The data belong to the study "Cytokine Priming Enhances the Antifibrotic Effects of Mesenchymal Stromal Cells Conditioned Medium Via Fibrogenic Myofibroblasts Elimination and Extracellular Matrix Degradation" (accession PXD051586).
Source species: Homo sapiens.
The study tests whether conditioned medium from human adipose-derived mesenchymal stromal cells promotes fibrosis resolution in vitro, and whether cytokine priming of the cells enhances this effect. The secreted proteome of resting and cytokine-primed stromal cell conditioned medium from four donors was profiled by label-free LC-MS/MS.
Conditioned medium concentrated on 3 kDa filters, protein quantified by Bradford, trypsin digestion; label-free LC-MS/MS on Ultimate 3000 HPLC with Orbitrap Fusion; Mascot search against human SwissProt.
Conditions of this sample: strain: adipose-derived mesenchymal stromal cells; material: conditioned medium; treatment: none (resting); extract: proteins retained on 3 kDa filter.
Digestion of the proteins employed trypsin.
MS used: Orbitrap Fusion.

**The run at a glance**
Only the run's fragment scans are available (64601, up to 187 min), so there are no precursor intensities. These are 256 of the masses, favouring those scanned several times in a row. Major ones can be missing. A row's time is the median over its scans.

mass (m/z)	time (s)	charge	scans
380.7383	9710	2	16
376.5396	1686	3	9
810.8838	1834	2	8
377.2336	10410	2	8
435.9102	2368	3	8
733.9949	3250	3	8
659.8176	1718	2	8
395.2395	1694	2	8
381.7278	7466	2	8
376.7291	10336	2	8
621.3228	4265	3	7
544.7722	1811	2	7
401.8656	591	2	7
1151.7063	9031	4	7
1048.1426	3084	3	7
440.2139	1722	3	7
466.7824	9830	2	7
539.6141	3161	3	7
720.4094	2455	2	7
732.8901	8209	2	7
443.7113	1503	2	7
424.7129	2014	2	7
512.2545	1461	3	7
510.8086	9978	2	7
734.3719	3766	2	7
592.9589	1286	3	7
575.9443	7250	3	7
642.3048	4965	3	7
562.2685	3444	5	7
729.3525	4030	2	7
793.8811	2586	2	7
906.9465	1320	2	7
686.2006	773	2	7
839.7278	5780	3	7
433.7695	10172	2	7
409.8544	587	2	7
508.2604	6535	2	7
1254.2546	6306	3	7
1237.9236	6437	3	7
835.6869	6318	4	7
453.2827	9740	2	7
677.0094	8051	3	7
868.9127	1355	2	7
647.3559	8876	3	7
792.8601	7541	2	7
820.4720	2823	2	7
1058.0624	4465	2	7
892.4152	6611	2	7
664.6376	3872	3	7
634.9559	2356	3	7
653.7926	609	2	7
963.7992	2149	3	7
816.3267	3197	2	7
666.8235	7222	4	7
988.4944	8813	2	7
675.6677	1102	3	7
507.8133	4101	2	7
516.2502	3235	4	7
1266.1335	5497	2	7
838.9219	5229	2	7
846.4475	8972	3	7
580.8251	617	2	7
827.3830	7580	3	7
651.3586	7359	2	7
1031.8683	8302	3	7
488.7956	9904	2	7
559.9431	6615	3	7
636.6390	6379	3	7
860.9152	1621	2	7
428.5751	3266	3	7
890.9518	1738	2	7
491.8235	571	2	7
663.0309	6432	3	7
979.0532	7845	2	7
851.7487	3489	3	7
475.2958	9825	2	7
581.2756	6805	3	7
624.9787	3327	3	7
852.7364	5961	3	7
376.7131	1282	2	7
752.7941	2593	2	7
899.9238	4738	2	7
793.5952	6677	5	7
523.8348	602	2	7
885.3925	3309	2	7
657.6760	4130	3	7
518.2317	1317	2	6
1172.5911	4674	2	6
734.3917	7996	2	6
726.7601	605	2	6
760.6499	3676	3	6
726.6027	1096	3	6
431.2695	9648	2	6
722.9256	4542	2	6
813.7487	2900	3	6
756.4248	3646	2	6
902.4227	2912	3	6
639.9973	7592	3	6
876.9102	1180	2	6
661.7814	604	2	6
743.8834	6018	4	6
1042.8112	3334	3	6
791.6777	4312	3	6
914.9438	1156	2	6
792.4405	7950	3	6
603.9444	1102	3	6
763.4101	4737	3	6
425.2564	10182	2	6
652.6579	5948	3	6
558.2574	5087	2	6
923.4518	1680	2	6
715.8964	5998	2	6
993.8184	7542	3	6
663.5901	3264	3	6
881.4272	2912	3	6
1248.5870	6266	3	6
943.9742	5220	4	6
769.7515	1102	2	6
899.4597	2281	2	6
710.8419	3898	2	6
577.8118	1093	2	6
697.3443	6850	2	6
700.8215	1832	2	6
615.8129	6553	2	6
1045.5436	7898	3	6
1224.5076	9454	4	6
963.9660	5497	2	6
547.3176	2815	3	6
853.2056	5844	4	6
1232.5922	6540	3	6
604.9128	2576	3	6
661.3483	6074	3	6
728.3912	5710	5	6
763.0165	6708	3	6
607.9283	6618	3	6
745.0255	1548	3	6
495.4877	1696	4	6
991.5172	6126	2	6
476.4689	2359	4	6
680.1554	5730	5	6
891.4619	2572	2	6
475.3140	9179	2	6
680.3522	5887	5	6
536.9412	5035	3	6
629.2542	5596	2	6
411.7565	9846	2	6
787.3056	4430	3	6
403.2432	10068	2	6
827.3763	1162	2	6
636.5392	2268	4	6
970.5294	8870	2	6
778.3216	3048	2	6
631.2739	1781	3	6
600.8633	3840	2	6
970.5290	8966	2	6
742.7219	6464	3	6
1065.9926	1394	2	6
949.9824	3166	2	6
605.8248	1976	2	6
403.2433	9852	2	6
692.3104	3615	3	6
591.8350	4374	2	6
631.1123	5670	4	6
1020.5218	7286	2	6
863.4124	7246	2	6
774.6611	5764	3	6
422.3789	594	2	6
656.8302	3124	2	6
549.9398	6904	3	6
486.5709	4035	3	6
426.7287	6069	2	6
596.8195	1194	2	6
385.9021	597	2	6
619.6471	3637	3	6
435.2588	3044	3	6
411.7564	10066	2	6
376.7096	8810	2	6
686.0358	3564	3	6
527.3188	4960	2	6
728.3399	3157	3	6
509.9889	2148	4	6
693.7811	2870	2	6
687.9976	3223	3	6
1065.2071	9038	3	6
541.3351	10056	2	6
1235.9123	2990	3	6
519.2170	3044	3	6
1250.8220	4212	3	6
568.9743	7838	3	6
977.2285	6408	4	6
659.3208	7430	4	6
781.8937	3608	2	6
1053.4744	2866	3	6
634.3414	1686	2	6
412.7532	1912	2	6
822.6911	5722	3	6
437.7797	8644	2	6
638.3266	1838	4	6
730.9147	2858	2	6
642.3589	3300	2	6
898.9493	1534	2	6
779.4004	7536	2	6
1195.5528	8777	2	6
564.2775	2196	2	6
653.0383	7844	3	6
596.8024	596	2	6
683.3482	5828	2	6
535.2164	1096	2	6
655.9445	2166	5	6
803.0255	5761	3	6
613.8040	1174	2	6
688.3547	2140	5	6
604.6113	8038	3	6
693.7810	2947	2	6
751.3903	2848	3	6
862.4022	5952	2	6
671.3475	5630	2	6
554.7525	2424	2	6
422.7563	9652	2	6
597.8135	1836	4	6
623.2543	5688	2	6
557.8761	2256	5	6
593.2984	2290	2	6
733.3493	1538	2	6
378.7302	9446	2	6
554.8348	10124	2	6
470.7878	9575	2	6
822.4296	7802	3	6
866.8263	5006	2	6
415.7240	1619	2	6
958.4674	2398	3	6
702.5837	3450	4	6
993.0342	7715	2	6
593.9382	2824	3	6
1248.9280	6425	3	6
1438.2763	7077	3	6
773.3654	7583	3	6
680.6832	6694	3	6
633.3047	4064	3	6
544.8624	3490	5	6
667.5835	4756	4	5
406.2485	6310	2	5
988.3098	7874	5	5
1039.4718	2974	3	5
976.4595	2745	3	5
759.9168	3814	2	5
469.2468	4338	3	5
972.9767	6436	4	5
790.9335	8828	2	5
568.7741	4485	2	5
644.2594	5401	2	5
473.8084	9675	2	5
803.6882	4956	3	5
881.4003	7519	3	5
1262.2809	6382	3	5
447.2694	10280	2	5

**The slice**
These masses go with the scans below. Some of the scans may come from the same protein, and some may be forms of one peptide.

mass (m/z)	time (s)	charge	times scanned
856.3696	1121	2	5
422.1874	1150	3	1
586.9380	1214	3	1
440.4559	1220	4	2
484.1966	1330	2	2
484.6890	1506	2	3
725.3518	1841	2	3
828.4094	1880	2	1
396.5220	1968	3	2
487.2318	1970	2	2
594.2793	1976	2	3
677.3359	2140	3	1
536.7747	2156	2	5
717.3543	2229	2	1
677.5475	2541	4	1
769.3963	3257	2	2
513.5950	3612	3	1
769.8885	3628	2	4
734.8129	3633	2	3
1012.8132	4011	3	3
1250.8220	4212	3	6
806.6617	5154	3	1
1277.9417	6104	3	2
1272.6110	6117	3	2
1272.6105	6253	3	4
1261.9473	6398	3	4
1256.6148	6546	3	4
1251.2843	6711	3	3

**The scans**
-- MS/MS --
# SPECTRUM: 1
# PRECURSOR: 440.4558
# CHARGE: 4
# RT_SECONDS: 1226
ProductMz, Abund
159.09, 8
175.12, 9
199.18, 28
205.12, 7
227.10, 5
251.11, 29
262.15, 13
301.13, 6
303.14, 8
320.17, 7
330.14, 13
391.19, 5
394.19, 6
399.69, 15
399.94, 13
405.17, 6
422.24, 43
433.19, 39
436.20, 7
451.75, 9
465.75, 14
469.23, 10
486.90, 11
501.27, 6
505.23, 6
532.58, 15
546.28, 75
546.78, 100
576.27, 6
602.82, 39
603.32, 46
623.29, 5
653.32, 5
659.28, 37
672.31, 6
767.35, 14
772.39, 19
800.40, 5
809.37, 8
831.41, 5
Fragment ions: 175.12 (y1 +R) | 433.19 (y3 +PC[Carboxymethyl]) | 659.28 (y5 +PE) | 330.14 (y5(2+)) | 394.19 (y6(2+) +K) | 486.90 (y11(3+)) | 532.58 (y12(3+) +H) | 399.69 (y12(4+)) | 301.13 (b2 +YH) | 436.20 (precursor-NH3(4+)) | 159.09 (immonium W) | 399.94 (y12(4+) isotope)
Putative peptide: YHDRDVWKPEPC[Carboxymethyl]R
Confidence: confident
Not ruled out: -
Source protein: Collagen alpha-1(I) chain (COL1A1, P02452)

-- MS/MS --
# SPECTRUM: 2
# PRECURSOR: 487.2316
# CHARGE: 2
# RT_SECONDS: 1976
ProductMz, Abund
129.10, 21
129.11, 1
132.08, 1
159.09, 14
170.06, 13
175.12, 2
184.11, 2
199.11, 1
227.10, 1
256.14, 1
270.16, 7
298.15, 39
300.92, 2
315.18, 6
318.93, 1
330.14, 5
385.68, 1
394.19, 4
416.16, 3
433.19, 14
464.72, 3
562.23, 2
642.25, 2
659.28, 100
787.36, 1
Relative to scan 1, the neutral mass is about 785.35 Da lighter. Shared peaks include that scan's y1, y3, y5, y5(2+) and y6(2+).
Fragment ions: 175.12 (y1 +R) | 433.19 (y3 +PC[Carboxymethyl]) | 562.23 (y4 +E) | 659.28 (y5 +P) | 330.14 (y5(2+)) | 394.19 (y6(2+) +K) | 315.18 (b2 +WK) | 416.16 (y3-NH3) | 642.25 (y5-NH3) | 385.68 (y6-NH3(2+)) | 298.15 (b2-NH3) | 199.11 (int(PE-CO)) | 227.10 (int(PE)) | 129.11 (immonium R) | 159.09 (immonium W)
Putative peptide: WKPEPC[Carboxymethyl]R
Confidence: confident
Not ruled out: -
Source protein: Collagen alpha-1(I) chain (COL1A1, P02452) (or a close relative)

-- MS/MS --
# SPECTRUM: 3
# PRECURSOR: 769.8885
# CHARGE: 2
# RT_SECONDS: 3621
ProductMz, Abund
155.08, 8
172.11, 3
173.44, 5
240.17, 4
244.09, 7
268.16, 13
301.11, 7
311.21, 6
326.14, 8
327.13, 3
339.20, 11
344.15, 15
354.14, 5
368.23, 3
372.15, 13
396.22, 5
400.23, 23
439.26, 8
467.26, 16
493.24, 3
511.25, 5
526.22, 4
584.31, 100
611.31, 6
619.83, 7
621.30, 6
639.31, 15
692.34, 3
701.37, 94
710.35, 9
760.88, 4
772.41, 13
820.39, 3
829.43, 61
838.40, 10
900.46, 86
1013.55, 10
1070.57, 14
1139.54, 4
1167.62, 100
Fragment ions: 400.23 (y4) | 701.37 (y7 +PGF) | 772.41 (y8 +A) | 829.43 (y9 +G) | 900.46 (y10 +A) | 1013.55 (y11 +I) | 1070.57 (y12 +G) | 1167.62 (y13 +P) | 584.31 (y13(2+)) | 619.83 (y14(2+) +A) | 244.09 (b3 +GAN[Deamidated]) | 301.11 (b4 +G) | 372.15 (b5 +A) | 526.22 (b7 +PG) | 639.31 (b8 +I) | 710.35 (b9 +A) | 838.40 (b11 +GA) | 1139.54 (b14 +PGF) | 611.31 (y14-NH3(2+)) | 354.14 (b5-H2O) | 621.30 (b8-H2O) | 692.34 (b9-H2O) | 820.39 (b11-H2O) | 344.15 (a5) | 760.88 (precursor-H2O(2+)) | 155.08 (int(PG)) | 268.16 (int(PGI)) | 339.20 (int(APGI)) | 396.22 (int(PGIAG)) | 467.26 (int(PGIAGA))
Putative peptide: GAN[Deamidated]GAPGIAGAPGFPGAR
Confidence: probable
Not ruled out: -
Source protein: Collagen alpha-1(I) chain (COL1A1, P02452)

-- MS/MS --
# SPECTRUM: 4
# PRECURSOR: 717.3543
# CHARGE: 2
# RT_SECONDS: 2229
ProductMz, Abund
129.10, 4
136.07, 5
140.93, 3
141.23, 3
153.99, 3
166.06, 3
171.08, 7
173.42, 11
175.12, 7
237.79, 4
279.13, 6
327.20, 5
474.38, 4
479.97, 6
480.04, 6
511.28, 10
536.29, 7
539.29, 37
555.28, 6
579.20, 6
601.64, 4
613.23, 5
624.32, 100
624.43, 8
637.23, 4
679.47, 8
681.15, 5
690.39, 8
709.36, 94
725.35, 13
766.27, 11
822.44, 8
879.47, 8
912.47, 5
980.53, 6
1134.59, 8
Fragment ions: 175.12 (y1 +R) | 555.28 (y5) | 709.36 (y7 +PG) | 822.44 (y8 +L) | 879.47 (y9 +G) | 980.53 (y10 +T) | 539.29 (y11(2+) +P) | 1134.59 (y12 +G) | 624.32 (y13(2+) +P[Oxidation]) | 725.35 (b8) | 171.08 (int(P[Oxidation]G))
Putative peptide: GEP[Oxidation]GPTGLPGPPGER
Confidence: likely
Not ruled out: -
Source protein: Collagen alpha-1(I) chain (COL1A1, P02452), if the peptide is right

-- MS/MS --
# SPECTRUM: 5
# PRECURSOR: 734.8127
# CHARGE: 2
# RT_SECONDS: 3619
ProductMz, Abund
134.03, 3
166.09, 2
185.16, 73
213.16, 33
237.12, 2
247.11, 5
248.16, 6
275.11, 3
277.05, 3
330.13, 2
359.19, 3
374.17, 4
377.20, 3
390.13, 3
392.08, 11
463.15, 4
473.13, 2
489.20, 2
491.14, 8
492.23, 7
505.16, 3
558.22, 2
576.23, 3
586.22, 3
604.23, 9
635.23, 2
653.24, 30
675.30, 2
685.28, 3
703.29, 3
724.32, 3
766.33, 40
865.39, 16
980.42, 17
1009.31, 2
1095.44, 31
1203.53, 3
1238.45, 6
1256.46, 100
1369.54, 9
Fragment ions: 248.16 (y2 +TK) | 377.20 (y3 +E) | 492.23 (y4 +D) | 653.24 (y5 +C[Carboxymethyl]) | 766.33 (y6 +I) | 865.39 (y7 +V) | 980.42 (y8 +D) | 1095.44 (y9 +D) | 1256.46 (y10 +C[Carboxymethyl]) | 1369.54 (y11 +L) | 685.28 (y11(2+)) | 213.16 (b2 +VL) | 374.17 (b3 +C[Carboxymethyl]) | 489.20 (b4 +D) | 604.23 (b5 +D) | 703.29 (b6 +V) | 359.19 (y3-H2O) | 635.23 (y5-H2O) | 1238.45 (y10-H2O) | 586.22 (b5-H2O) | 185.16 (a2) | 576.23 (a5) | 675.30 (a6) | 247.11 (int(LC[Carboxymethyl]-CO)) | 275.11 (int(LC[Carboxymethyl])) | 277.05 (int(C[Carboxymethyl]D)) | 330.13 (int(DDV)) | 390.13 (int(LC[Carboxymethyl]D)) | 392.08 (int(C[Carboxymethyl]DD)) | 491.14 (int(C[Carboxymethyl]DDV)) | 505.16 (int(LC[Carboxymethyl]DD))
Putative peptide: VLC[Carboxymethyl]DDVIC[Carboxymethyl]DETK
Confidence: confident
Not ruled out: -
Source protein: Collagen alpha-1(I) chain (COL1A1, P02452)

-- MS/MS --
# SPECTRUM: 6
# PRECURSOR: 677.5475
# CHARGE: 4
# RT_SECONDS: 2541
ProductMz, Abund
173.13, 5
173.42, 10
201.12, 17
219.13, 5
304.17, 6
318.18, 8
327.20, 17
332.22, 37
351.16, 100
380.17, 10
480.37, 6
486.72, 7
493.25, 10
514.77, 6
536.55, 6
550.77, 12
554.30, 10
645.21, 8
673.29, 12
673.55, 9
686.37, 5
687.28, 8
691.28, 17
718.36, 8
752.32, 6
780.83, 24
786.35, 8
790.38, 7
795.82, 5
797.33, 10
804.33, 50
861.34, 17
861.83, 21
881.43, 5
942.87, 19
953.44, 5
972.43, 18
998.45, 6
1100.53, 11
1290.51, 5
Fragment ions: 318.18 (y3 +NGK) | 691.28 (y11(2+)) | 804.33 (y13(2+) +PE) | 536.55 (y13(3+)) | 687.28 (b5) | 786.35 (b6 +V) | 972.43 (b7 +W) | 486.72 (b7(2+)) | 1100.53 (b8 +K) | 550.77 (b8(2+)) | 797.33 (b18(3+)) | 795.82 (y13-NH3(2+)) | 673.29 (precursor-NH3(4+))
Putative peptide: YHDRDVWKPEPC[Carboxymethyl]RIC[Carboxymethyl]VC[Carboxymethyl]DNGK
Confidence: probable
Not ruled out: -
Source protein: Collagen alpha-1(I) chain (COL1A1, P02452)

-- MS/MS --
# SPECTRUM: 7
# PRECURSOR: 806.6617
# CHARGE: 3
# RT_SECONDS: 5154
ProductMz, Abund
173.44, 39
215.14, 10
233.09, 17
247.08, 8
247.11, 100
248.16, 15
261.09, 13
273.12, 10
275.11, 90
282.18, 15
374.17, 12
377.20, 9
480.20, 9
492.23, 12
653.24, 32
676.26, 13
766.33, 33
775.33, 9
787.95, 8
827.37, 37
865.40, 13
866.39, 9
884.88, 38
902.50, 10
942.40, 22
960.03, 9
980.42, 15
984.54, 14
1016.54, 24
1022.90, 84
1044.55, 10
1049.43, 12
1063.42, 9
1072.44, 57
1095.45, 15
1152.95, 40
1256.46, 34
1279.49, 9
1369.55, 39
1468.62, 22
Compared with scan 5, this peptide measures about 949.35 Da heavier. Shared peaks include that scan's y4, y5, y6, y7, y8, y9, y10 and y11.
Fragment ions: 248.16 (y2 +TK) | 377.20 (y3 +E) | 492.23 (y4 +D) | 653.24 (y5 +C[Carboxymethyl]) | 766.33 (y6 +I) | 865.40 (y7 +V) | 980.42 (y8 +D) | 1095.45 (y9 +D) | 1256.46 (y10 +C[Carboxymethyl]) | 1369.55 (y11 +L) | 1468.62 (y12 +V) | 827.37 (y14(2+) +GK) | 884.88 (y15(2+) +N[Deamidated]) | 942.40 (y16(2+) +D) | 1022.90 (y17(2+) +C[Carboxymethyl]) | 1072.44 (y18(2+) +V) | 1152.95 (y19(2+) +C[Carboxymethyl]) | 275.11 (b2 +IC[Carboxymethyl]) | 374.17 (b3 +V) | 1049.43 (b9) | 1063.42 (y18-H2O(2+)) | 247.11 (a2) | 233.09 (int(C[Carboxymethyl]V-CO)) | 261.09 (int(C[Carboxymethyl]V))
Putative peptide: IC[Carboxymethyl]VC[Carboxymethyl]DN[Deamidated]GKVLC[Carboxymethyl]DDVIC[Carboxymethyl]DETK
Confidence: confident
Not ruled out: -
Source protein: Collagen alpha-1(I) chain (COL1A1, P02452)

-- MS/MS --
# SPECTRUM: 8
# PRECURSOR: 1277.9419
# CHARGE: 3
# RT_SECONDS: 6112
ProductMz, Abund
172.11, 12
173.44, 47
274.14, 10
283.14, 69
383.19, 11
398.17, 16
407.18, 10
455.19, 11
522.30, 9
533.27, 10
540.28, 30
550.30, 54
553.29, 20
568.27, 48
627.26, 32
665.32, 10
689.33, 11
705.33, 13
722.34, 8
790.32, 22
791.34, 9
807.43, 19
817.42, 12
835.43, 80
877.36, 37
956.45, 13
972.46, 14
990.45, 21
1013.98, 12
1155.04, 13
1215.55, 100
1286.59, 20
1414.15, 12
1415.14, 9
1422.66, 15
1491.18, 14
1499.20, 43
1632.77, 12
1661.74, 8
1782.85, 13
Fragment ions: -
Putative peptide: not identified

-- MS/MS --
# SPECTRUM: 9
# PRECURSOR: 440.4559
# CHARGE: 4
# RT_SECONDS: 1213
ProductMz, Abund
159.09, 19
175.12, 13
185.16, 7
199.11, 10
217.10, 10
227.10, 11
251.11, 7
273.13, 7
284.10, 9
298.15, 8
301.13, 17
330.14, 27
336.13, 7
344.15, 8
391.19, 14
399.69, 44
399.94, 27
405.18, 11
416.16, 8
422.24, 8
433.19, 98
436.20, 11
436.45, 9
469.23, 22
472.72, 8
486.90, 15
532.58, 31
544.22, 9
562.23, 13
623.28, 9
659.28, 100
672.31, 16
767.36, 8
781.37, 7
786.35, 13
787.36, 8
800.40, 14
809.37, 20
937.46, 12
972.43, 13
The same precursor as scan 1 and at about the same time. The peaks in common include scan 1's b2, y1, y3, y5, y5(2+), y11(3+), y12(3+) and y12(4+).
Fragment ions: 175.12 (y1 +R) | 336.13 (y2 +C[Carboxymethyl]) | 433.19 (y3 +P) | 217.10 (y3(2+)) | 562.23 (y4 +E) | 659.28 (y5 +P) | 330.14 (y5(2+)) | 486.90 (y11(3+)) | 532.58 (y12(3+) +H) | 399.69 (y12(4+)) | 301.13 (b2 +YH) | 416.16 (b3 +D) | 344.15 (b5(2+) +RD) | 786.35 (b6 +V) | 972.43 (b7 +W) | 544.22 (y4-H2O) | 273.13 (a2) | 436.20 (precursor-NH3(4+)) | 199.11 (int(PE-CO)) | 227.10 (int(PE)) | 159.09 (immonium W) | 399.94 (y12(4+) isotope) | 436.45 (precursor-NH3(4+) isotope)
Putative peptide: YHDRDVWKPEPC[Carboxymethyl]R
Confidence: confident
Not ruled out: -
Source protein: Collagen alpha-1(I) chain (COL1A1, P02452)

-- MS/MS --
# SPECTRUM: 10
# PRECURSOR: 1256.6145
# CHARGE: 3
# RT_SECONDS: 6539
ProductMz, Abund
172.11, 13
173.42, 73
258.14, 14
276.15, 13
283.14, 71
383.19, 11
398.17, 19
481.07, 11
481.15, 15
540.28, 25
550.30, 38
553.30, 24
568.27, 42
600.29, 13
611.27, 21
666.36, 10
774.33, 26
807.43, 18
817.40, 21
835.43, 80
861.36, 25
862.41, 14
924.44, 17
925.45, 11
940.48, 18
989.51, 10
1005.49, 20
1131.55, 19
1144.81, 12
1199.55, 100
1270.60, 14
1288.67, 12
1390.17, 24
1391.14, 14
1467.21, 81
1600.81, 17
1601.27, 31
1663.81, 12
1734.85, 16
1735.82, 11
Fragment ions: 276.15 (y2 +EK) | 611.27 (y5 +GYD) | 774.33 (y6 +Y) | 861.36 (y7 +S) | 1199.55 (y10 +PQL) | 600.29 (y10(2+)) | 1270.60 (y11 +A) | 1005.49 (y19(2+)) | 1390.17 (y28(2+)) | 1467.21 (y30(2+) +PG) | 1600.81 (y33(2+) +PGL) | 383.19 (b4) | 568.27 (b6 +GQ) | 835.43 (b9 +PGL) | 989.51 (b11 +PG) | 258.14 (a3) | 540.28 (a6) | 807.43 (a9) | 283.14 (int(PGQ)) | 550.30 (int(PGQPGL))
Putative peptide: DGIPGQPGLPGPPGPPGPP[Oxidation]GPPGLGGNFAPQLSYGYDEK
Confidence: unlikely
Not ruled out: DGIPGQPGLPGPPGPP[Oxidation]GPPGPPGLGGNFAPQLSYGYDEK, unlikely; DGIPGQPGLPGPP[Oxidation]GPPGPPGPPGLGGNFAPQLSYGYDEK, unlikely
Source protein: Collagen alpha-1(I) chain (COL1A1, P02452), if the peptide is right

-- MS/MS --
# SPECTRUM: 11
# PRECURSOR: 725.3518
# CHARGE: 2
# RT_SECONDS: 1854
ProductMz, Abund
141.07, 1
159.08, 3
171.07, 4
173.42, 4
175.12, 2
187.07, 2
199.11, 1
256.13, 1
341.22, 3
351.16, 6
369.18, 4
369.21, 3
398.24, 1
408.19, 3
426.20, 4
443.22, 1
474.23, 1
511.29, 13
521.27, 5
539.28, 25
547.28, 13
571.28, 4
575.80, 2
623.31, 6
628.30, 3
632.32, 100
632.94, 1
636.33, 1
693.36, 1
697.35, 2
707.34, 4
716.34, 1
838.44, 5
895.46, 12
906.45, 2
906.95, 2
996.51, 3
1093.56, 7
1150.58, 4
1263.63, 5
Fragment ions: 175.12 (y1 +R) | 474.23 (y4 +P[Oxidation]GE) | 571.28 (y5 +P) | 628.30 (y6 +G) | 838.44 (y8 +LP) | 895.46 (y9 +G) | 996.51 (y10 +T) | 1093.56 (y11 +P) | 547.28 (y11(2+)) | 1150.58 (y12 +G) | 575.80 (y12(2+)) | 1263.63 (y13 +P[Oxidation]) | 632.32 (y13(2+)) | 187.07 (b2 +GE) | 623.31 (y13-H2O(2+)) | 707.34 (b8-H2O) | 159.08 (a2) | 716.34 (precursor-H2O(2+)) | 171.07 (int(P[Oxidation]G)) | 199.11 (int(PT)) | 256.13 (int(GPT)) | 369.18 (int(P[Oxidation]GPT)) | 369.21 (int(PTGL)) | 426.20 (int(P[Oxidation]GPTG)) | 539.28 (int(P[Oxidation]GPTGL))
Putative peptide: GEP[Oxidation]GPTGLPGPP[Oxidation]GER
Confidence: likely
Not ruled out: -
Source protein: Collagen alpha-1(I) chain (COL1A1, P02452), if the peptide is right

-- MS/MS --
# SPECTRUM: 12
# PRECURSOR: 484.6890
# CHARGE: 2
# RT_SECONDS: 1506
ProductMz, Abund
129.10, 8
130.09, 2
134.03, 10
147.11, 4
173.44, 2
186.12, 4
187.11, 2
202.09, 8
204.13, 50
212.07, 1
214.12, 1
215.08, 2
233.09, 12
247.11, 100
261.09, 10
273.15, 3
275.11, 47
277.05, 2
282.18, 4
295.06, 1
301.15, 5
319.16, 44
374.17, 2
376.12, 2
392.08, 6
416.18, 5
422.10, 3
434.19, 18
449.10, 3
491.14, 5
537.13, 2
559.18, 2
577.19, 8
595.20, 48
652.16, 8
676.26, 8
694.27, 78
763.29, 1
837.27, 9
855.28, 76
Fragment ions: 147.11 (y1 +K) | 204.13 (y2 +G) | 319.16 (y3 +N[Deamidated]) | 434.19 (y4 +D) | 595.20 (y5 +C[Carboxymethyl]) | 694.27 (y6 +V) | 855.28 (y7 +C[Carboxymethyl]) | 275.11 (b2 +IC[Carboxymethyl]) | 374.17 (b3 +V) | 129.10 (y1-H2O) | 130.09 (y1-NH3) | 186.12 (y2-H2O) | 187.11 (y2-NH3) | 301.15 (y3-H2O) | 416.18 (y4-H2O) | 577.19 (y5-H2O) | 676.26 (y6-H2O) | 837.27 (y7-H2O) | 247.11 (a2) | 233.09 (int(C[Carboxymethyl]V-CO)) | 261.09 (int(C[Carboxymethyl]V)) | 277.05 (int(C[Carboxymethyl]D)) | 376.12 (int(VC[Carboxymethyl]D)) | 392.08 (int(C[Carboxymethyl]DN[Deamidated])) | 422.10 (int(C[Carboxymethyl]VC[Carboxymethyl])) | 449.10 (int(C[Carboxymethyl]DN[Deamidated]G)) | 491.14 (int(VC[Carboxymethyl]DN[Deamidated])) | 537.13 (int(C[Carboxymethyl]VC[Carboxymethyl]D))
Putative peptide: IC[Carboxymethyl]VC[Carboxymethyl]DN[Deamidated]GK
Confidence: confident
Not ruled out: -
Source protein: Collagen alpha-1(I) chain (COL1A1, P02452)

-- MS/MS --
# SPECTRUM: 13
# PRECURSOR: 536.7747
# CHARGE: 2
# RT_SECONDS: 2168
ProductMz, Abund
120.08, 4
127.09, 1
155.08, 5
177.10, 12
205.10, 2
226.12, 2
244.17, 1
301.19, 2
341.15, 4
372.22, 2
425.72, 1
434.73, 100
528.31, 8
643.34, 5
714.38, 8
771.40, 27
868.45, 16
Fragment ions: 244.17 (y2 +PK) | 301.19 (y3 +G) | 372.22 (y4 +A) | 528.31 (y6 +GV) | 643.34 (y7 +D) | 714.38 (y8 +A) | 771.40 (y9 +G) | 868.45 (y10 +P) | 434.73 (y10(2+)) | 205.10 (b2 +GF) | 425.72 (y10-H2O(2+)) | 177.10 (a2) | 127.09 (int(PG-CO)) | 155.08 (int(PG)) | 226.12 (int(PGA)) | 341.15 (int(PGAD)) | 120.08 (immonium F)
Putative peptide: GFPGADGVAGPK
Confidence: confident
Not ruled out: -
Source protein: Collagen alpha-1(I) chain (COL1A1, P02452)

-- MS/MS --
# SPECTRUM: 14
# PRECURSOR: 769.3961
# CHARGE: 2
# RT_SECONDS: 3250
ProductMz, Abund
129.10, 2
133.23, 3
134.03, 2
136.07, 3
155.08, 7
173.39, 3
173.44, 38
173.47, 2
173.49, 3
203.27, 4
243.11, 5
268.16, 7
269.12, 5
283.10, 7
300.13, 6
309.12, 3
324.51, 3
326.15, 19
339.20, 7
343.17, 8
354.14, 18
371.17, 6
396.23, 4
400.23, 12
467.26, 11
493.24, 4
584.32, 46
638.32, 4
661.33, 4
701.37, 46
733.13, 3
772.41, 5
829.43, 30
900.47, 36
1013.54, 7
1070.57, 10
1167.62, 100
Against scan 3, this peptide measures about 0.98 Da lighter. Shared peaks include scan 3's y4, y7, y8, y9, y10, y12, y13 and y13(2+). Shifted by that mass: scan 3's b3 to 243.11, b4 to 300.13, b5 to 371.17, b8 to 638.32.
Fragment ions: 400.23 (y4) | 701.37 (y7 +PGF) | 772.41 (y8 +A) | 829.43 (y9 +G) | 900.47 (y10 +A) | 1070.57 (y12 +GI) | 1167.62 (y13 +P) | 584.32 (y13(2+)) | 243.11 (b3 +GAN) | 300.13 (b4 +G) | 371.17 (b5 +A) | 638.32 (b8 +PGI) | 283.10 (b4-NH3) | 354.14 (b5-NH3) | 343.17 (a5) | 155.08 (int(PG)) | 268.16 (int(PGI)) | 339.20 (int(APGI)) | 396.23 (int(PGIAG)) | 467.26 (int(PGIAGA))
Putative peptide: GANGAPGIAGAPGFPGAR
Confidence: confident
Not ruled out: -
Source protein: Collagen alpha-1(I) chain (COL1A1, P02452)

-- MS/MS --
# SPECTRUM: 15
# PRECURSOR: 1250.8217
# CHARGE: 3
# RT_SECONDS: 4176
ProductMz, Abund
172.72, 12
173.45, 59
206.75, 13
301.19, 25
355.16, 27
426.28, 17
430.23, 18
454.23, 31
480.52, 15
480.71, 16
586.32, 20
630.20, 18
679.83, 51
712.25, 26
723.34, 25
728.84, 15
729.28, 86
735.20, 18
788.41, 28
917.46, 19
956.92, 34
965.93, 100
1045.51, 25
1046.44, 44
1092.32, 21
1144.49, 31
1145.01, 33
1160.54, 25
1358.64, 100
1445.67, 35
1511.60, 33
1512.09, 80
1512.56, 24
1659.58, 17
Fragment ions: 301.19 (y3 +GPK) | 430.23 (y4 +E) | 586.32 (y6 +GV) | 788.41 (y8 +TT) | 917.46 (y9 +E) | 1045.51 (y10 +Q) | 1160.54 (y11 +D) | 1358.64 (y13 +PT) | 679.83 (y13(2+)) | 1445.67 (y14 +S) | 723.34 (y14(2+)) | 965.93 (y19(2+)) | 1046.44 (y20(2+) +C[Carboxymethyl]) | 1144.49 (y22(2+) +PV) | 1511.60 (y28(2+)) | 729.28 (b7) | 1659.58 (b15) | 956.92 (y19-H2O(2+)) | 712.25 (b7-NH3) | 355.16 (int(PGAE)) | 454.23 (int(PGAEV))
Putative peptide: NC[Carboxymethyl]PGAEVPEGEC[Carboxymethyl]C[Carboxymethyl]PVC[Carboxymethyl]PDGSESPTDQETTGVEGPK
Confidence: probable
Not ruled out: -
Source protein: Collagen alpha-1(I) chain (COL1A1, P02452)

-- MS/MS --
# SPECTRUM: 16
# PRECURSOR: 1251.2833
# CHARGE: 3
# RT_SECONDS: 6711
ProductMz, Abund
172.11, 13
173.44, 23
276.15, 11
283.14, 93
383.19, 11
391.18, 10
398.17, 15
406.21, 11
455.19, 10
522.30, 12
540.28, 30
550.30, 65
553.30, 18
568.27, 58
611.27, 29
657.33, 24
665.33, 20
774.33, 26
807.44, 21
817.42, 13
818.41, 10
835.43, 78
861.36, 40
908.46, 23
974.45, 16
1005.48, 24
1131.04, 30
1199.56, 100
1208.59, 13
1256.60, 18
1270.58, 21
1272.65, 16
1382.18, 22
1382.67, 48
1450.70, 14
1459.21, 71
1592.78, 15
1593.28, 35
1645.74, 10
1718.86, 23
Fragment ions: 276.15 (y2 +EK) | 391.18 (y3 +D) | 611.27 (y5 +GY) | 774.33 (y6 +Y) | 861.36 (y7 +S) | 974.45 (y8 +L) | 1199.56 (y10 +PQ) | 1270.58 (y11 +A) | 1645.74 (y15) | 1005.48 (y19(2+)) | 1131.04 (y22(2+) +PPG) | 1256.60 (y25(2+) +PPG) | 1382.18 (y28(2+) +PPG) | 1459.21 (y30(2+) +PG) | 1592.78 (y33(2+) +PGL) | 383.19 (b4) | 568.27 (b6 +GQ) | 665.33 (b7 +P) | 835.43 (b9 +GL) | 1450.70 (y30-NH3(2+)) | 817.42 (b9-H2O) | 818.41 (b9-NH3) | 540.28 (a6) | 807.44 (a9) | 283.14 (int(PGQ)) | 406.21 (int(PGPPG)) | 550.30 (int(PGQPGL)) | 1382.67 (y28(2+) isotope) | 1593.28 (y33(2+) isotope)
Putative peptide: DGIPGQPGLPGPPGPPGPPGPPGLGGNFAPQLSYGYDEK
Confidence: probable
Not ruled out: -
Source protein: Collagen alpha-1(I) chain (COL1A1, P02452)

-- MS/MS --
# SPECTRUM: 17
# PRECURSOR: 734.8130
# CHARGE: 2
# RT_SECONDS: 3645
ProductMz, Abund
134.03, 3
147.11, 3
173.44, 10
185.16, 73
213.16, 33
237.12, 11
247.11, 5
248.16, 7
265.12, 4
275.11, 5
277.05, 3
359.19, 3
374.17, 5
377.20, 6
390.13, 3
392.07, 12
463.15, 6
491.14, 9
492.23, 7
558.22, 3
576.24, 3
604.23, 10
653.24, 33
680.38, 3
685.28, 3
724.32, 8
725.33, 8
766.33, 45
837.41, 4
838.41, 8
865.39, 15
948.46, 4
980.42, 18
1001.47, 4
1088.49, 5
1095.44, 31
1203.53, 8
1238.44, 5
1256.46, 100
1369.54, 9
The same precursor as scan 5 and at about the same time. Recurring here: that scan's y5, y6, y7, y8, y9, y10, y11 and y11(2+).
Fragment ions: 147.11 (y1 +K) | 248.16 (y2 +T) | 377.20 (y3 +E) | 492.23 (y4 +D) | 653.24 (y5 +C[Carboxymethyl]) | 766.33 (y6 +I) | 865.39 (y7 +V) | 980.42 (y8 +D) | 1095.44 (y9 +D) | 1256.46 (y10 +C[Carboxymethyl]) | 1369.54 (y11 +L) | 685.28 (y11(2+)) | 213.16 (b2 +VL) | 374.17 (b3 +C[Carboxymethyl]) | 604.23 (b5 +DD) | 359.19 (y3-H2O) | 1238.44 (y10-H2O) | 185.16 (a2) | 576.24 (a5) | 247.11 (int(LC[Carboxymethyl]-CO)) | 275.11 (int(LC[Carboxymethyl])) | 277.05 (int(C[Carboxymethyl]D)) | 390.13 (int(LC[Carboxymethyl]D)) | 392.07 (int(C[Carboxymethyl]DD)) | 491.14 (int(C[Carboxymethyl]DDV))
Putative peptide: VLC[Carboxymethyl]DDVIC[Carboxymethyl]DETK
Confidence: confident
Not ruled out: -
Source protein: Collagen alpha-1(I) chain (COL1A1, P02452)

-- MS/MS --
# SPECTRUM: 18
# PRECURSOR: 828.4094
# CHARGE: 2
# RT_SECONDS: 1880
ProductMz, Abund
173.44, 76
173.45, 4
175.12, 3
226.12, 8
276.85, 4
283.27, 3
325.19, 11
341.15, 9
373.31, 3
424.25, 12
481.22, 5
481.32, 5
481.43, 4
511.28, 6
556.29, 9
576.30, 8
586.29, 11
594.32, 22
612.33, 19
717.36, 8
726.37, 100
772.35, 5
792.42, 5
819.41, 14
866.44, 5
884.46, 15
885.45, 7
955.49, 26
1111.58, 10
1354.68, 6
Fragment ions: 175.12 (y1 +R) | 586.29 (y6) | 884.46 (y9 +GP[Oxidation]K) | 955.49 (y10 +A) | 1111.58 (y12 +GV) | 556.29 (y12(2+)) | 1354.68 (y15 +GAD) | 726.37 (y16(2+) +P) | 772.35 (b9) | 866.44 (y9-H2O) | 717.36 (y16-H2O(2+)) | 819.41 (precursor-H2O(2+)) | 226.12 (int(PGA)) | 341.15 (int(PGAD))
Putative peptide: GFPGADGVAGP[Oxidation]KGPAGER
Confidence: unlikely
Not ruled out: -
Source protein: Collagen alpha-1(I) chain (COL1A1, P02452), if the peptide is right

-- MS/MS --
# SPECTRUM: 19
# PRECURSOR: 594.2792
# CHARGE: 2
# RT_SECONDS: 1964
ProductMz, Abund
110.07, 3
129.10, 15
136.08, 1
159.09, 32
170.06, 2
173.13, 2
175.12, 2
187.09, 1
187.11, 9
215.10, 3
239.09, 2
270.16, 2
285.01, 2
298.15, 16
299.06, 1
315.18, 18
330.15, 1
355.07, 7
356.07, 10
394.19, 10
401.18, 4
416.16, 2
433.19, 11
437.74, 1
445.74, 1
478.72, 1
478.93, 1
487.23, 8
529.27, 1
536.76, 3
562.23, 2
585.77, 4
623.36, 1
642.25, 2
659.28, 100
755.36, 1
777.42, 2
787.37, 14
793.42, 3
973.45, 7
Against scan 2, this peptide measures about 214.10 Da heavier. Shared peaks include that scan's y1, y3, y4, y5, y5(2+) and y6(2+). Moved by the same mass: scan 2's b2 to 529.27 (b4 here).
Fragment ions: 175.12 (y1 +R) | 433.19 (y3 +PC[Carboxymethyl]) | 562.23 (y4 +E) | 659.28 (y5 +P) | 330.15 (y5(2+)) | 787.37 (y6 +K) | 394.19 (y6(2+)) | 973.45 (y7 +W) | 487.23 (y7(2+)) | 536.76 (y8(2+) +V) | 215.10 (b2 +DV) | 401.18 (b3 +W) | 529.27 (b4 +K) | 755.36 (b6 +PE) | 416.16 (y3-NH3) | 642.25 (y5-NH3) | 478.72 (y7-NH3(2+)) | 187.11 (a2) | 585.77 (precursor-NH3(2+)) | 315.18 (int(WK)) | 159.09 (immonium W)
Putative peptide: DVWKPEPC[Carboxymethyl]R
Confidence: confident
Not ruled out: -
Source protein: Collagen alpha-1(I) chain (COL1A1, P02452) (or a close relative)

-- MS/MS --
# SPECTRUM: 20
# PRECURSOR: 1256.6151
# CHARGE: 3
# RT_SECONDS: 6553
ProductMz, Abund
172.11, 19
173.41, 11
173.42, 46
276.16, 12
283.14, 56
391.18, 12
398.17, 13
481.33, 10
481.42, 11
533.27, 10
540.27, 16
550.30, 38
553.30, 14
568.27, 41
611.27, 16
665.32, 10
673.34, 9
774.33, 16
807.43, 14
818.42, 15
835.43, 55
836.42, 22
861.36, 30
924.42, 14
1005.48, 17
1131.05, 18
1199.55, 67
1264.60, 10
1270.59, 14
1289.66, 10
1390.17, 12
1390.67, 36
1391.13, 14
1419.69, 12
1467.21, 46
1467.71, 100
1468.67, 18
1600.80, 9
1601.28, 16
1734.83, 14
Fragment ions: 276.16 (y2 +EK) | 391.18 (y3 +D) | 611.27 (y5 +GY) | 774.33 (y6 +Y) | 861.36 (y7 +S) | 1199.55 (y10 +PQL) | 1270.59 (y11 +A) | 1005.48 (y19(2+)) | 1131.05 (y22(2+) +PPG) | 1264.60 (y25(2+) +PP[Oxidation]G) | 1390.17 (y28(2+) +PPG) | 1467.21 (y30(2+) +PG) | 1600.80 (y33(2+) +PGL) | 568.27 (b6) | 665.32 (b7 +P) | 835.43 (b9 +GL) | 818.42 (b9-NH3) | 540.27 (a6) | 807.43 (a9) | 283.14 (int(PGQ)) | 550.30 (int(PGQPGL)) | 1390.67 (y28(2+) isotope) | 1467.71 (y30(2+) isotope)
Putative peptide: DGIPGQPGLPGPPGPP[Oxidation]GPPGPPGLGGNFAPQLSYGYDEK
Confidence: unlikely
Not ruled out: DGIPGQPGLPGPP[Oxidation]GPPGPPGPPGLGGNFAPQLSYGYDEK, unlikely
Source protein: Collagen alpha-1(I) chain (COL1A1, P02452), if the peptide is right

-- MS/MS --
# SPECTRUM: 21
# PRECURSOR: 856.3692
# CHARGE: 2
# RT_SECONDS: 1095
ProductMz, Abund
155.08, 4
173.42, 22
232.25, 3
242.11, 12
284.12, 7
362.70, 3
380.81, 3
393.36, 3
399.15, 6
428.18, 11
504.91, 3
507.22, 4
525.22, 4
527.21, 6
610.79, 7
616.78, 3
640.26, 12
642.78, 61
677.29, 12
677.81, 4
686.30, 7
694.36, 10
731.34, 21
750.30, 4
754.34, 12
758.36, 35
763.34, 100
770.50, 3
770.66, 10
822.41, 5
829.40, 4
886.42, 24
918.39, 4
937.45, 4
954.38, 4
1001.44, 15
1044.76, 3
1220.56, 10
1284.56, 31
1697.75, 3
Fragment ions: 758.36 (y7) | 829.40 (y8 +A) | 886.42 (y9 +G) | 1001.44 (y10 +N[Deamidated]) | 1284.56 (y13 +PGE) | 642.78 (y13(2+)) | 686.30 (y14(2+) +S) | 763.34 (y16(2+) +PG) | 284.12 (b3 +GEP) | 428.18 (b5 +GS) | 525.22 (b6 +P) | 954.38 (b11) | 677.29 (y14-H2O(2+)) | 754.34 (y16-H2O(2+)) | 507.22 (b6-H2O) | 155.08 (int(PG)) | 242.11 (int(PGS)) | 527.21 (int(PGEN[Deamidated]GA))
Putative peptide: GEPGSPGEN[Deamidated]GAP[Oxidation]GQMGPR
Confidence: likely
Not ruled out: GEPGSPGEN[Deamidated]GAPGQM[Oxidation]GPR, unlikely
Source protein: Collagen alpha-1(I) chain (COL1A1, P02452)

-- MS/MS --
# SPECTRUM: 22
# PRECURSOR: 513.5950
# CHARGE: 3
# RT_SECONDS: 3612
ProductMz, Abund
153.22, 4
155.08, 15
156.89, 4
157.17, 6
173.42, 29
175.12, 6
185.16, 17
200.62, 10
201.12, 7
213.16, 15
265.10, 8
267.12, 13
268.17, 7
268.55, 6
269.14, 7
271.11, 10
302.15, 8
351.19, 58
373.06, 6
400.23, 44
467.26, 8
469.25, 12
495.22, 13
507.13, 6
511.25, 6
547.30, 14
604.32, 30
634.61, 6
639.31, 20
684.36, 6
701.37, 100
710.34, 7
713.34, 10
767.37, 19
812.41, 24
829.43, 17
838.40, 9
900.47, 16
Same neutral mass as scan 3, in a different charge state and at about the same time. The peaks in common include that scan's b8, b9, b11, y4, y7, y9 and y10.
Fragment ions: 175.12 (y1 +R) | 400.23 (y4 +PGA) | 200.62 (y4(2+)) | 547.30 (y5 +F) | 604.32 (y6 +G) | 701.37 (y7 +P) | 351.19 (y7(2+)) | 829.43 (y9 +GA) | 900.47 (y10 +A) | 639.31 (b8) | 710.34 (b9 +A) | 767.37 (b10 +G) | 838.40 (b11 +A) | 812.41 (y9-NH3) | 155.08 (int(PG)) | 268.17 (int(PGI)) | 302.15 (int(PGF))
Putative peptide: GAN[Deamidated]GAPGIAGAPGFPGAR
Confidence: likely
Not ruled out: -
Source protein: Collagen alpha-1(I) chain (COL1A1, P02452), if the peptide is right

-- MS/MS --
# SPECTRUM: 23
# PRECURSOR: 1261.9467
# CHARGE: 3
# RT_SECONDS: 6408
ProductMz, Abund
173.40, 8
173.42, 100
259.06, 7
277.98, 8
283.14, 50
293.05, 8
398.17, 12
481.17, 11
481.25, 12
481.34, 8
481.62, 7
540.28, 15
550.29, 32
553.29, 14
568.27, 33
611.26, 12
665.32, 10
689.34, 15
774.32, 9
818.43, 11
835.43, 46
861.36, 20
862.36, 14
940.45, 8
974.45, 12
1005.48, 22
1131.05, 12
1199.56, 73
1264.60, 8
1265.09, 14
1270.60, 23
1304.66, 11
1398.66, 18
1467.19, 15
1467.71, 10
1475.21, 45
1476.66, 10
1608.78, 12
Fragment ions: 611.26 (y5) | 861.36 (y7 +SY) | 974.45 (y8 +L) | 1199.56 (y10 +PQ) | 1270.60 (y11 +A) | 1005.48 (y19(2+)) | 1131.05 (y22(2+) +PPG) | 1264.60 (y25(2+) +PP[Oxidation]G) | 1475.21 (y30(2+)) | 1608.78 (y33(2+) +PGL) | 568.27 (b6) | 665.32 (b7 +P) | 835.43 (b9 +GL) | 540.28 (a6) | 283.14 (int(PGQ)) | 550.29 (int(PGQPGL))
Putative peptide: DGIPGQPGLPGPP[Oxidation]GPP[Oxidation]GPPGPPGLGGNFAPQLSYGYDEK
Confidence: unlikely
Not ruled out: DGIPGQPGLP[Oxidation]GPPGPP[Oxidation]GPPGPPGLGGNFAPQLSYGYDEK, unlikely; DGIPGQPGLP[Oxidation]GPP[Oxidation]GPPGPPGPPGLGGNFAPQLSYGYDEK, unlikely
Source protein: Collagen alpha-1(I) chain (COL1A1, P02452), if the peptide is right

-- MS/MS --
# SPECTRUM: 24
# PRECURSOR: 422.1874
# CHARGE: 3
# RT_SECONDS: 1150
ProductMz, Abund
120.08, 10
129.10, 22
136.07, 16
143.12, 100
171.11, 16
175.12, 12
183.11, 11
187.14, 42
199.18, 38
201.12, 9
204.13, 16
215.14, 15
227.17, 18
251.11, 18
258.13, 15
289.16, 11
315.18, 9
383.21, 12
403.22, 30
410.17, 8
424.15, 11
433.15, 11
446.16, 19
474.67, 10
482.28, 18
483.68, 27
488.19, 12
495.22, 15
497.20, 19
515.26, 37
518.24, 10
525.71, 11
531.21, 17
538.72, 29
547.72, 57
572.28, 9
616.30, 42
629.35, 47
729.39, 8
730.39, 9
Fragment ions: -
Putative peptide: none found

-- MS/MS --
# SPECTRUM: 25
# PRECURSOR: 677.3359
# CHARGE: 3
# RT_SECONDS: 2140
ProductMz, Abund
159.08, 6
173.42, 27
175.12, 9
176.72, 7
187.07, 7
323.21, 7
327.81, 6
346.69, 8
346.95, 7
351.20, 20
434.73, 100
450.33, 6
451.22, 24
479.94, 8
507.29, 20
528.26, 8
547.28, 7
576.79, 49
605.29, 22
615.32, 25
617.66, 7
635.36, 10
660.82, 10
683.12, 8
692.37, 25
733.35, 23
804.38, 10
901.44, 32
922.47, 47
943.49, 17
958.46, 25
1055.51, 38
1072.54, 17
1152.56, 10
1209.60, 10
Fragment ions: 175.12 (y1 +R) | 547.28 (y4 +EGK[Carboxymethyl]) | 733.35 (y6 +GE) | 804.38 (y7 +A) | 901.44 (y8 +P) | 451.22 (y8(2+)) | 958.46 (y9 +G) | 1055.51 (y10 +P) | 528.26 (y10(2+)) | 1152.56 (y11 +P) | 576.79 (y11(2+)) | 1209.60 (y12 +G) | 605.29 (y12(2+)) | 922.47 (y19(2+)) | 615.32 (y19(3+)) | 187.07 (b2 +GE) | 1072.54 (b12) | 159.08 (a2) | 351.20 (int(PGPV)) | 507.29 (int(PGPVGV))
Putative peptide: GEPGPVGVQGPPGPAGEEGK[Carboxymethyl]R
Confidence: likely
Not ruled out: -
Source protein: Collagen alpha-1(I) chain (COL1A1, P02452), if the peptide is right

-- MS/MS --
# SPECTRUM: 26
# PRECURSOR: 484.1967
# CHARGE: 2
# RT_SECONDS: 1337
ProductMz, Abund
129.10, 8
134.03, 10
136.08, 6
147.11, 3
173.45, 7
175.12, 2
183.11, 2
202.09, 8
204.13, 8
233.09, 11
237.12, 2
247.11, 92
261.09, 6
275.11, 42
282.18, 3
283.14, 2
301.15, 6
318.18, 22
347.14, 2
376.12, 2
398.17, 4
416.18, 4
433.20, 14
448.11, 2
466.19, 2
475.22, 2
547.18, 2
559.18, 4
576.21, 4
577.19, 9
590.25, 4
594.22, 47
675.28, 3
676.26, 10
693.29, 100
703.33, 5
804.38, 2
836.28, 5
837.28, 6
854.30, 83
Compared with scan 12, this peptide measures about 0.98 Da lighter. The peaks in common include that scan's b2, y1 and y2. Shifted by that mass: that scan's y3 to 318.18, y4 to 433.20, y5 to 594.22, y6 to 693.29, y7 to 854.30.
Fragment ions: 147.11 (y1 +K) | 204.13 (y2 +G) | 318.18 (y3 +N) | 433.20 (y4 +D) | 594.22 (y5 +C[Carboxymethyl]) | 693.29 (y6 +V) | 347.14 (y6(2+)) | 854.30 (y7 +C[Carboxymethyl]) | 275.11 (b2 +IC[Carboxymethyl]) | 129.10 (y1-H2O) | 301.15 (y3-NH3) | 416.18 (y4-NH3) | 576.21 (y5-H2O) | 577.19 (y5-NH3) | 675.28 (y6-H2O) | 676.26 (y6-NH3) | 836.28 (y7-H2O) | 837.28 (y7-NH3) | 247.11 (a2) | 233.09 (int(C[Carboxymethyl]V-CO)) | 261.09 (int(C[Carboxymethyl]V)) | 376.12 (int(VC[Carboxymethyl]D)) | 448.11 (int(C[Carboxymethyl]DNG))
Putative peptide: IC[Carboxymethyl]VC[Carboxymethyl]DNGK
Confidence: confident
Not ruled out: -
Source protein: Collagen alpha-1(I) chain (COL1A1, P02452)

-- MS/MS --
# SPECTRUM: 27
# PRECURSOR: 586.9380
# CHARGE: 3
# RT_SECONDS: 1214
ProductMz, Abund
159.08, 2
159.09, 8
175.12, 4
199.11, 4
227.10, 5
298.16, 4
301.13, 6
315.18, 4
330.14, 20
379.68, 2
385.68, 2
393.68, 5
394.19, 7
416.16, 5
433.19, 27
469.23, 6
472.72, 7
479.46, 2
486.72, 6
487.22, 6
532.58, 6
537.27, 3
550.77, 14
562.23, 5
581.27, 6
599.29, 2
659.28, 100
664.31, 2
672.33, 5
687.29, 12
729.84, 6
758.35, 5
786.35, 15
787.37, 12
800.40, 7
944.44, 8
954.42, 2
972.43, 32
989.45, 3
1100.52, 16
The same neutral mass as scan 1, in a different charge state and at about the same time. Recurring here: scan 1's b2, y1, y3, y5, y5(2+), y6(2+) and y12(3+).
Fragment ions: 175.12 (y1 +R) | 433.19 (y3 +PC[Carboxymethyl]) | 562.23 (y4 +E) | 659.28 (y5 +P) | 330.14 (y5(2+)) | 787.37 (y6 +K) | 394.19 (y6(2+)) | 487.22 (y7(2+) +W) | 672.33 (y10(2+) +RDV) | 729.84 (y11(2+) +D) | 532.58 (y12(3+) +H) | 301.13 (b2 +YH) | 416.16 (b3 +D) | 687.29 (b5 +RD) | 786.35 (b6 +V) | 393.68 (b6(2+)) | 972.43 (b7 +W) | 486.72 (b7(2+)) | 1100.52 (b8 +K) | 550.77 (b8(2+)) | 599.29 (b9(2+) +P) | 385.68 (y6-NH3(2+)) | 954.42 (b7-H2O) | 758.35 (a6) | 944.44 (a7) | 581.27 (precursor-NH3(3+)) | 199.11 (int(PE-CO)) | 227.10 (int(PE)) | 315.18 (int(WK)) | 159.09 (immonium W)
Putative peptide: YHDRDVWKPEPC[Carboxymethyl]R
Confidence: confident
Not ruled out: -
Source protein: Collagen alpha-1(I) chain (COL1A1, P02452)

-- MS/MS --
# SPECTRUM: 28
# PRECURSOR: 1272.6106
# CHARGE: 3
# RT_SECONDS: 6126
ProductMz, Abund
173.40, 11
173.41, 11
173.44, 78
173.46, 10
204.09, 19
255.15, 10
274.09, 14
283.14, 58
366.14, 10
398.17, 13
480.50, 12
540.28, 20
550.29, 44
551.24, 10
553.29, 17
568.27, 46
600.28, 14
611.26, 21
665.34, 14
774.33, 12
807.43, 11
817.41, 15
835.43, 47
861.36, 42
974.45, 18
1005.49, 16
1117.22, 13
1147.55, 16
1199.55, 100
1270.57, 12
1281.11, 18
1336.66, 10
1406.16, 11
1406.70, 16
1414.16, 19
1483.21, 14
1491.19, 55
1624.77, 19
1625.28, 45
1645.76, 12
Fragment ions: -
Putative peptide: unknown

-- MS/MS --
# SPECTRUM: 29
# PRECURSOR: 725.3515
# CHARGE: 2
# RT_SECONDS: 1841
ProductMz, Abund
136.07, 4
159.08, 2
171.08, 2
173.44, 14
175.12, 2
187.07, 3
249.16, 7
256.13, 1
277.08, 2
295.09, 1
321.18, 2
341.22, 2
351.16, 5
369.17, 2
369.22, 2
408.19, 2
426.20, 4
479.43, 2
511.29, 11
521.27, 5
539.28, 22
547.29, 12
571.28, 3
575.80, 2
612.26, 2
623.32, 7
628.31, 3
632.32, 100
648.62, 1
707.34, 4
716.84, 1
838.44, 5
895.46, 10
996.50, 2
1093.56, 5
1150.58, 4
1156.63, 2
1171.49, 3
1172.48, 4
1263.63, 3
Fragment ions: 175.12 (y1 +R) | 571.28 (y5) | 628.31 (y6 +G) | 838.44 (y8 +LP) | 895.46 (y9 +G) | 996.50 (y10 +T) | 1093.56 (y11 +P) | 547.29 (y11(2+)) | 1150.58 (y12 +G) | 575.80 (y12(2+)) | 1263.63 (y13 +P[Oxidation]) | 632.32 (y13(2+)) | 187.07 (b2 +GE) | 612.26 (b7) | 623.32 (y13-H2O(2+)) | 707.34 (b8-H2O) | 159.08 (a2) | 716.84 (precursor-NH3(2+)) | 171.08 (int(P[Oxidation]G)) | 256.13 (int(GPT)) | 426.20 (int(P[Oxidation]GPTG)) | 539.28 (int(P[Oxidation]GPTGL))
Putative peptide: GEP[Oxidation]GPTGLPGPP[Oxidation]GER
Confidence: likely
Not ruled out: -
Source protein: Collagen alpha-1(I) chain (COL1A1, P02452), if the peptide is right

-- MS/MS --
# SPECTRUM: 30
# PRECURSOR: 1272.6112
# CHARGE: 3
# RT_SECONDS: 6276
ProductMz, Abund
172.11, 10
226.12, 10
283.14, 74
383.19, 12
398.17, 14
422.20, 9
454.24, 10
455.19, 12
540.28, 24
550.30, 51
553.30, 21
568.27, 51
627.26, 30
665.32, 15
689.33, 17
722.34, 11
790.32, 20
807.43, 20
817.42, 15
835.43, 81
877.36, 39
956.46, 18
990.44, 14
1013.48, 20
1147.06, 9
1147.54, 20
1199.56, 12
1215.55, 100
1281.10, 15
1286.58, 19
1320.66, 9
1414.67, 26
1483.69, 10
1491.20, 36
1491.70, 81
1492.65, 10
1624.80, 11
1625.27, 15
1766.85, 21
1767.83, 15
Fragment ions: -
Putative peptide: no reliable match

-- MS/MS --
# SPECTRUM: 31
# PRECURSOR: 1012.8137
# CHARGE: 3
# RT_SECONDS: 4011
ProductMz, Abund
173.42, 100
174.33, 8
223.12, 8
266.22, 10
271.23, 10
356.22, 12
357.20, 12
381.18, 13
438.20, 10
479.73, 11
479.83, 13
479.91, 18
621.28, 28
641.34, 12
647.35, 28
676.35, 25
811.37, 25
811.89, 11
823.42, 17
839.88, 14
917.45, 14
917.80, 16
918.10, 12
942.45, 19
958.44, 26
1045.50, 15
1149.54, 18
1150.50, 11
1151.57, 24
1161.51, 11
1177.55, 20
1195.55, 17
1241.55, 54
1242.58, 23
Fragment ions: -
Putative peptide: none found

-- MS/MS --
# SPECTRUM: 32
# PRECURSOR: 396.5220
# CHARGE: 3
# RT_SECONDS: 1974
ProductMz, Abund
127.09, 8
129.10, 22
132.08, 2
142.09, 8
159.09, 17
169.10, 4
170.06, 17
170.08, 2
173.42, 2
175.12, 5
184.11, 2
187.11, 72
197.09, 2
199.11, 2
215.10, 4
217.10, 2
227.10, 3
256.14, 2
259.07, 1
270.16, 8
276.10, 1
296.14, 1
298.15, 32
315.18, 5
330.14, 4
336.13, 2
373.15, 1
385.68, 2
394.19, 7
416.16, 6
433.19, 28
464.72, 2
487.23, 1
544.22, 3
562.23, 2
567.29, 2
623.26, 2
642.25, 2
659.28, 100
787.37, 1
Same neutral mass as scan 19, in a different charge state and at about the same time. The peaks in common include scan 19's y1, y3, y4, y5, y5(2+), y6, y6(2+) and y7(2+).
Fragment ions: 175.12 (y1 +R) | 336.13 (y2 +C[Carboxymethyl]) | 433.19 (y3 +P) | 217.10 (y3(2+)) | 562.23 (y4 +E) | 659.28 (y5 +P) | 330.14 (y5(2+)) | 787.37 (y6 +K) | 394.19 (y6(2+)) | 487.23 (y7(2+) +W) | 215.10 (b2 +DV) | 416.16 (y3-NH3) | 544.22 (y4-H2O) | 642.25 (y5-NH3) | 385.68 (y6-NH3(2+)) | 197.09 (b2-H2O) | 187.11 (a2) | 199.11 (int(PE-CO)) | 227.10 (int(PE)) | 259.07 (int(PC[Carboxymethyl])) | 315.18 (int(WK)) | 159.09 (immonium W)
Putative peptide: DVWKPEPC[Carboxymethyl]R
Confidence: confident
Not ruled out: -
Source protein: Collagen alpha-1(I) chain (COL1A1, P02452) (or a close relative)

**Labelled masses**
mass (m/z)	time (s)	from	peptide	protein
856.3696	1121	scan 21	GEPGSPGEN[Deamidated]GAP[Oxidation]GQMGPR (site uncertain)	COL1A1
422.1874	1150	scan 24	unlabelled	-
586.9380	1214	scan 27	YHDRDVWKPEPC[Carboxymethyl]R	COL1A1
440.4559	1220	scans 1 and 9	YHDRDVWKPEPC[Carboxymethyl]R	COL1A1
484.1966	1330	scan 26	IC[Carboxymethyl]VC[Carboxymethyl]DNGK	COL1A1
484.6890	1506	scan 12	IC[Carboxymethyl]VC[Carboxymethyl]DN[Deamidated]GK	COL1A1
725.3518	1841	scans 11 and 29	GEP[Oxidation]GPTGLPGPP[Oxidation]GER (uncertain)	COL1A1, if the peptide is right
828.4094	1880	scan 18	GFPGADGVAGP[Oxidation]KGPAGER (only a guess)	COL1A1, if the peptide is right
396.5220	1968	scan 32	DVWKPEPC[Carboxymethyl]R	COL1A1 (or a close relative)
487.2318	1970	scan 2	WKPEPC[Carboxymethyl]R	COL1A1 (or a close relative)
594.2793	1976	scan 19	DVWKPEPC[Carboxymethyl]R	COL1A1 (or a close relative)
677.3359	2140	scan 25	GEPGPVGVQGPPGPAGEEGK[Carboxymethyl]R (uncertain)	COL1A1, if the peptide is right
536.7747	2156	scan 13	GFPGADGVAGPK	COL1A1
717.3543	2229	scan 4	GEP[Oxidation]GPTGLPGPPGER (uncertain)	COL1A1, if the peptide is right
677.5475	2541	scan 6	YHDRDVWKPEPC[Carboxymethyl]RIC[Carboxymethyl]VC[Carboxymethyl]DNGK	COL1A1
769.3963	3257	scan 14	GANGAPGIAGAPGFPGAR	COL1A1
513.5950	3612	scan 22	GAN[Deamidated]GAPGIAGAPGFPGAR (uncertain)	COL1A1, if the peptide is right
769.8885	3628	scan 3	GAN[Deamidated]GAPGIAGAPGFPGAR	COL1A1
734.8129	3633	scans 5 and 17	VLC[Carboxymethyl]DDVIC[Carboxymethyl]DETK	COL1A1
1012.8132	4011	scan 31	unlabelled	-
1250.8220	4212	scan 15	NC[Carboxymethyl]PGAEVPEGEC[Carboxymethyl]C[Carboxymethyl]PVC[Carboxymethyl]PDGSESPTDQETTGVEGPK	COL1A1
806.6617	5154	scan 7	IC[Carboxymethyl]VC[Carboxymethyl]DN[Deamidated]GKVLC[Carboxymethyl]DDVIC[Carboxymethyl]DETK	COL1A1
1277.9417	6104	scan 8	unlabelled	-
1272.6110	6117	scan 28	unlabelled	-
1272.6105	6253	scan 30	unlabelled	-
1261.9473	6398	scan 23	DGIPGQPGLPGPP[Oxidation]GPP[Oxidation]GPPGPPGLGGNFAPQLSYGYDEK (only a guess)	COL1A1, if the peptide is right
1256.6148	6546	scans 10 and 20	DGIPGQPGLPGPPGPP[Oxidation]GPPGPPGLGGNFAPQLSYGYDEK (only a guess)	COL1A1, if the peptide is right
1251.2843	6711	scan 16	DGIPGQPGLPGPPGPPGPPGPPGLGGNFAPQLSYGYDEK	COL1A1

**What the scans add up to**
- Scans 1, 2, 3, 5, 6, 7, 9, 12, 13, 14, 15, 16, 17, 19, 21, 26, 27 and 32: 12 peptides of Collagen alpha-1(I) chain (COL1A1, P02452). These scans cover residues 47-114, 132-170, 287-304, 398-415 and 494-505 of its 1464 residues. 2 of the peptides could also come from a close relative. Scans 4, 10, 11, 18, 20, 22, 23, 25 and 29 may belong here too.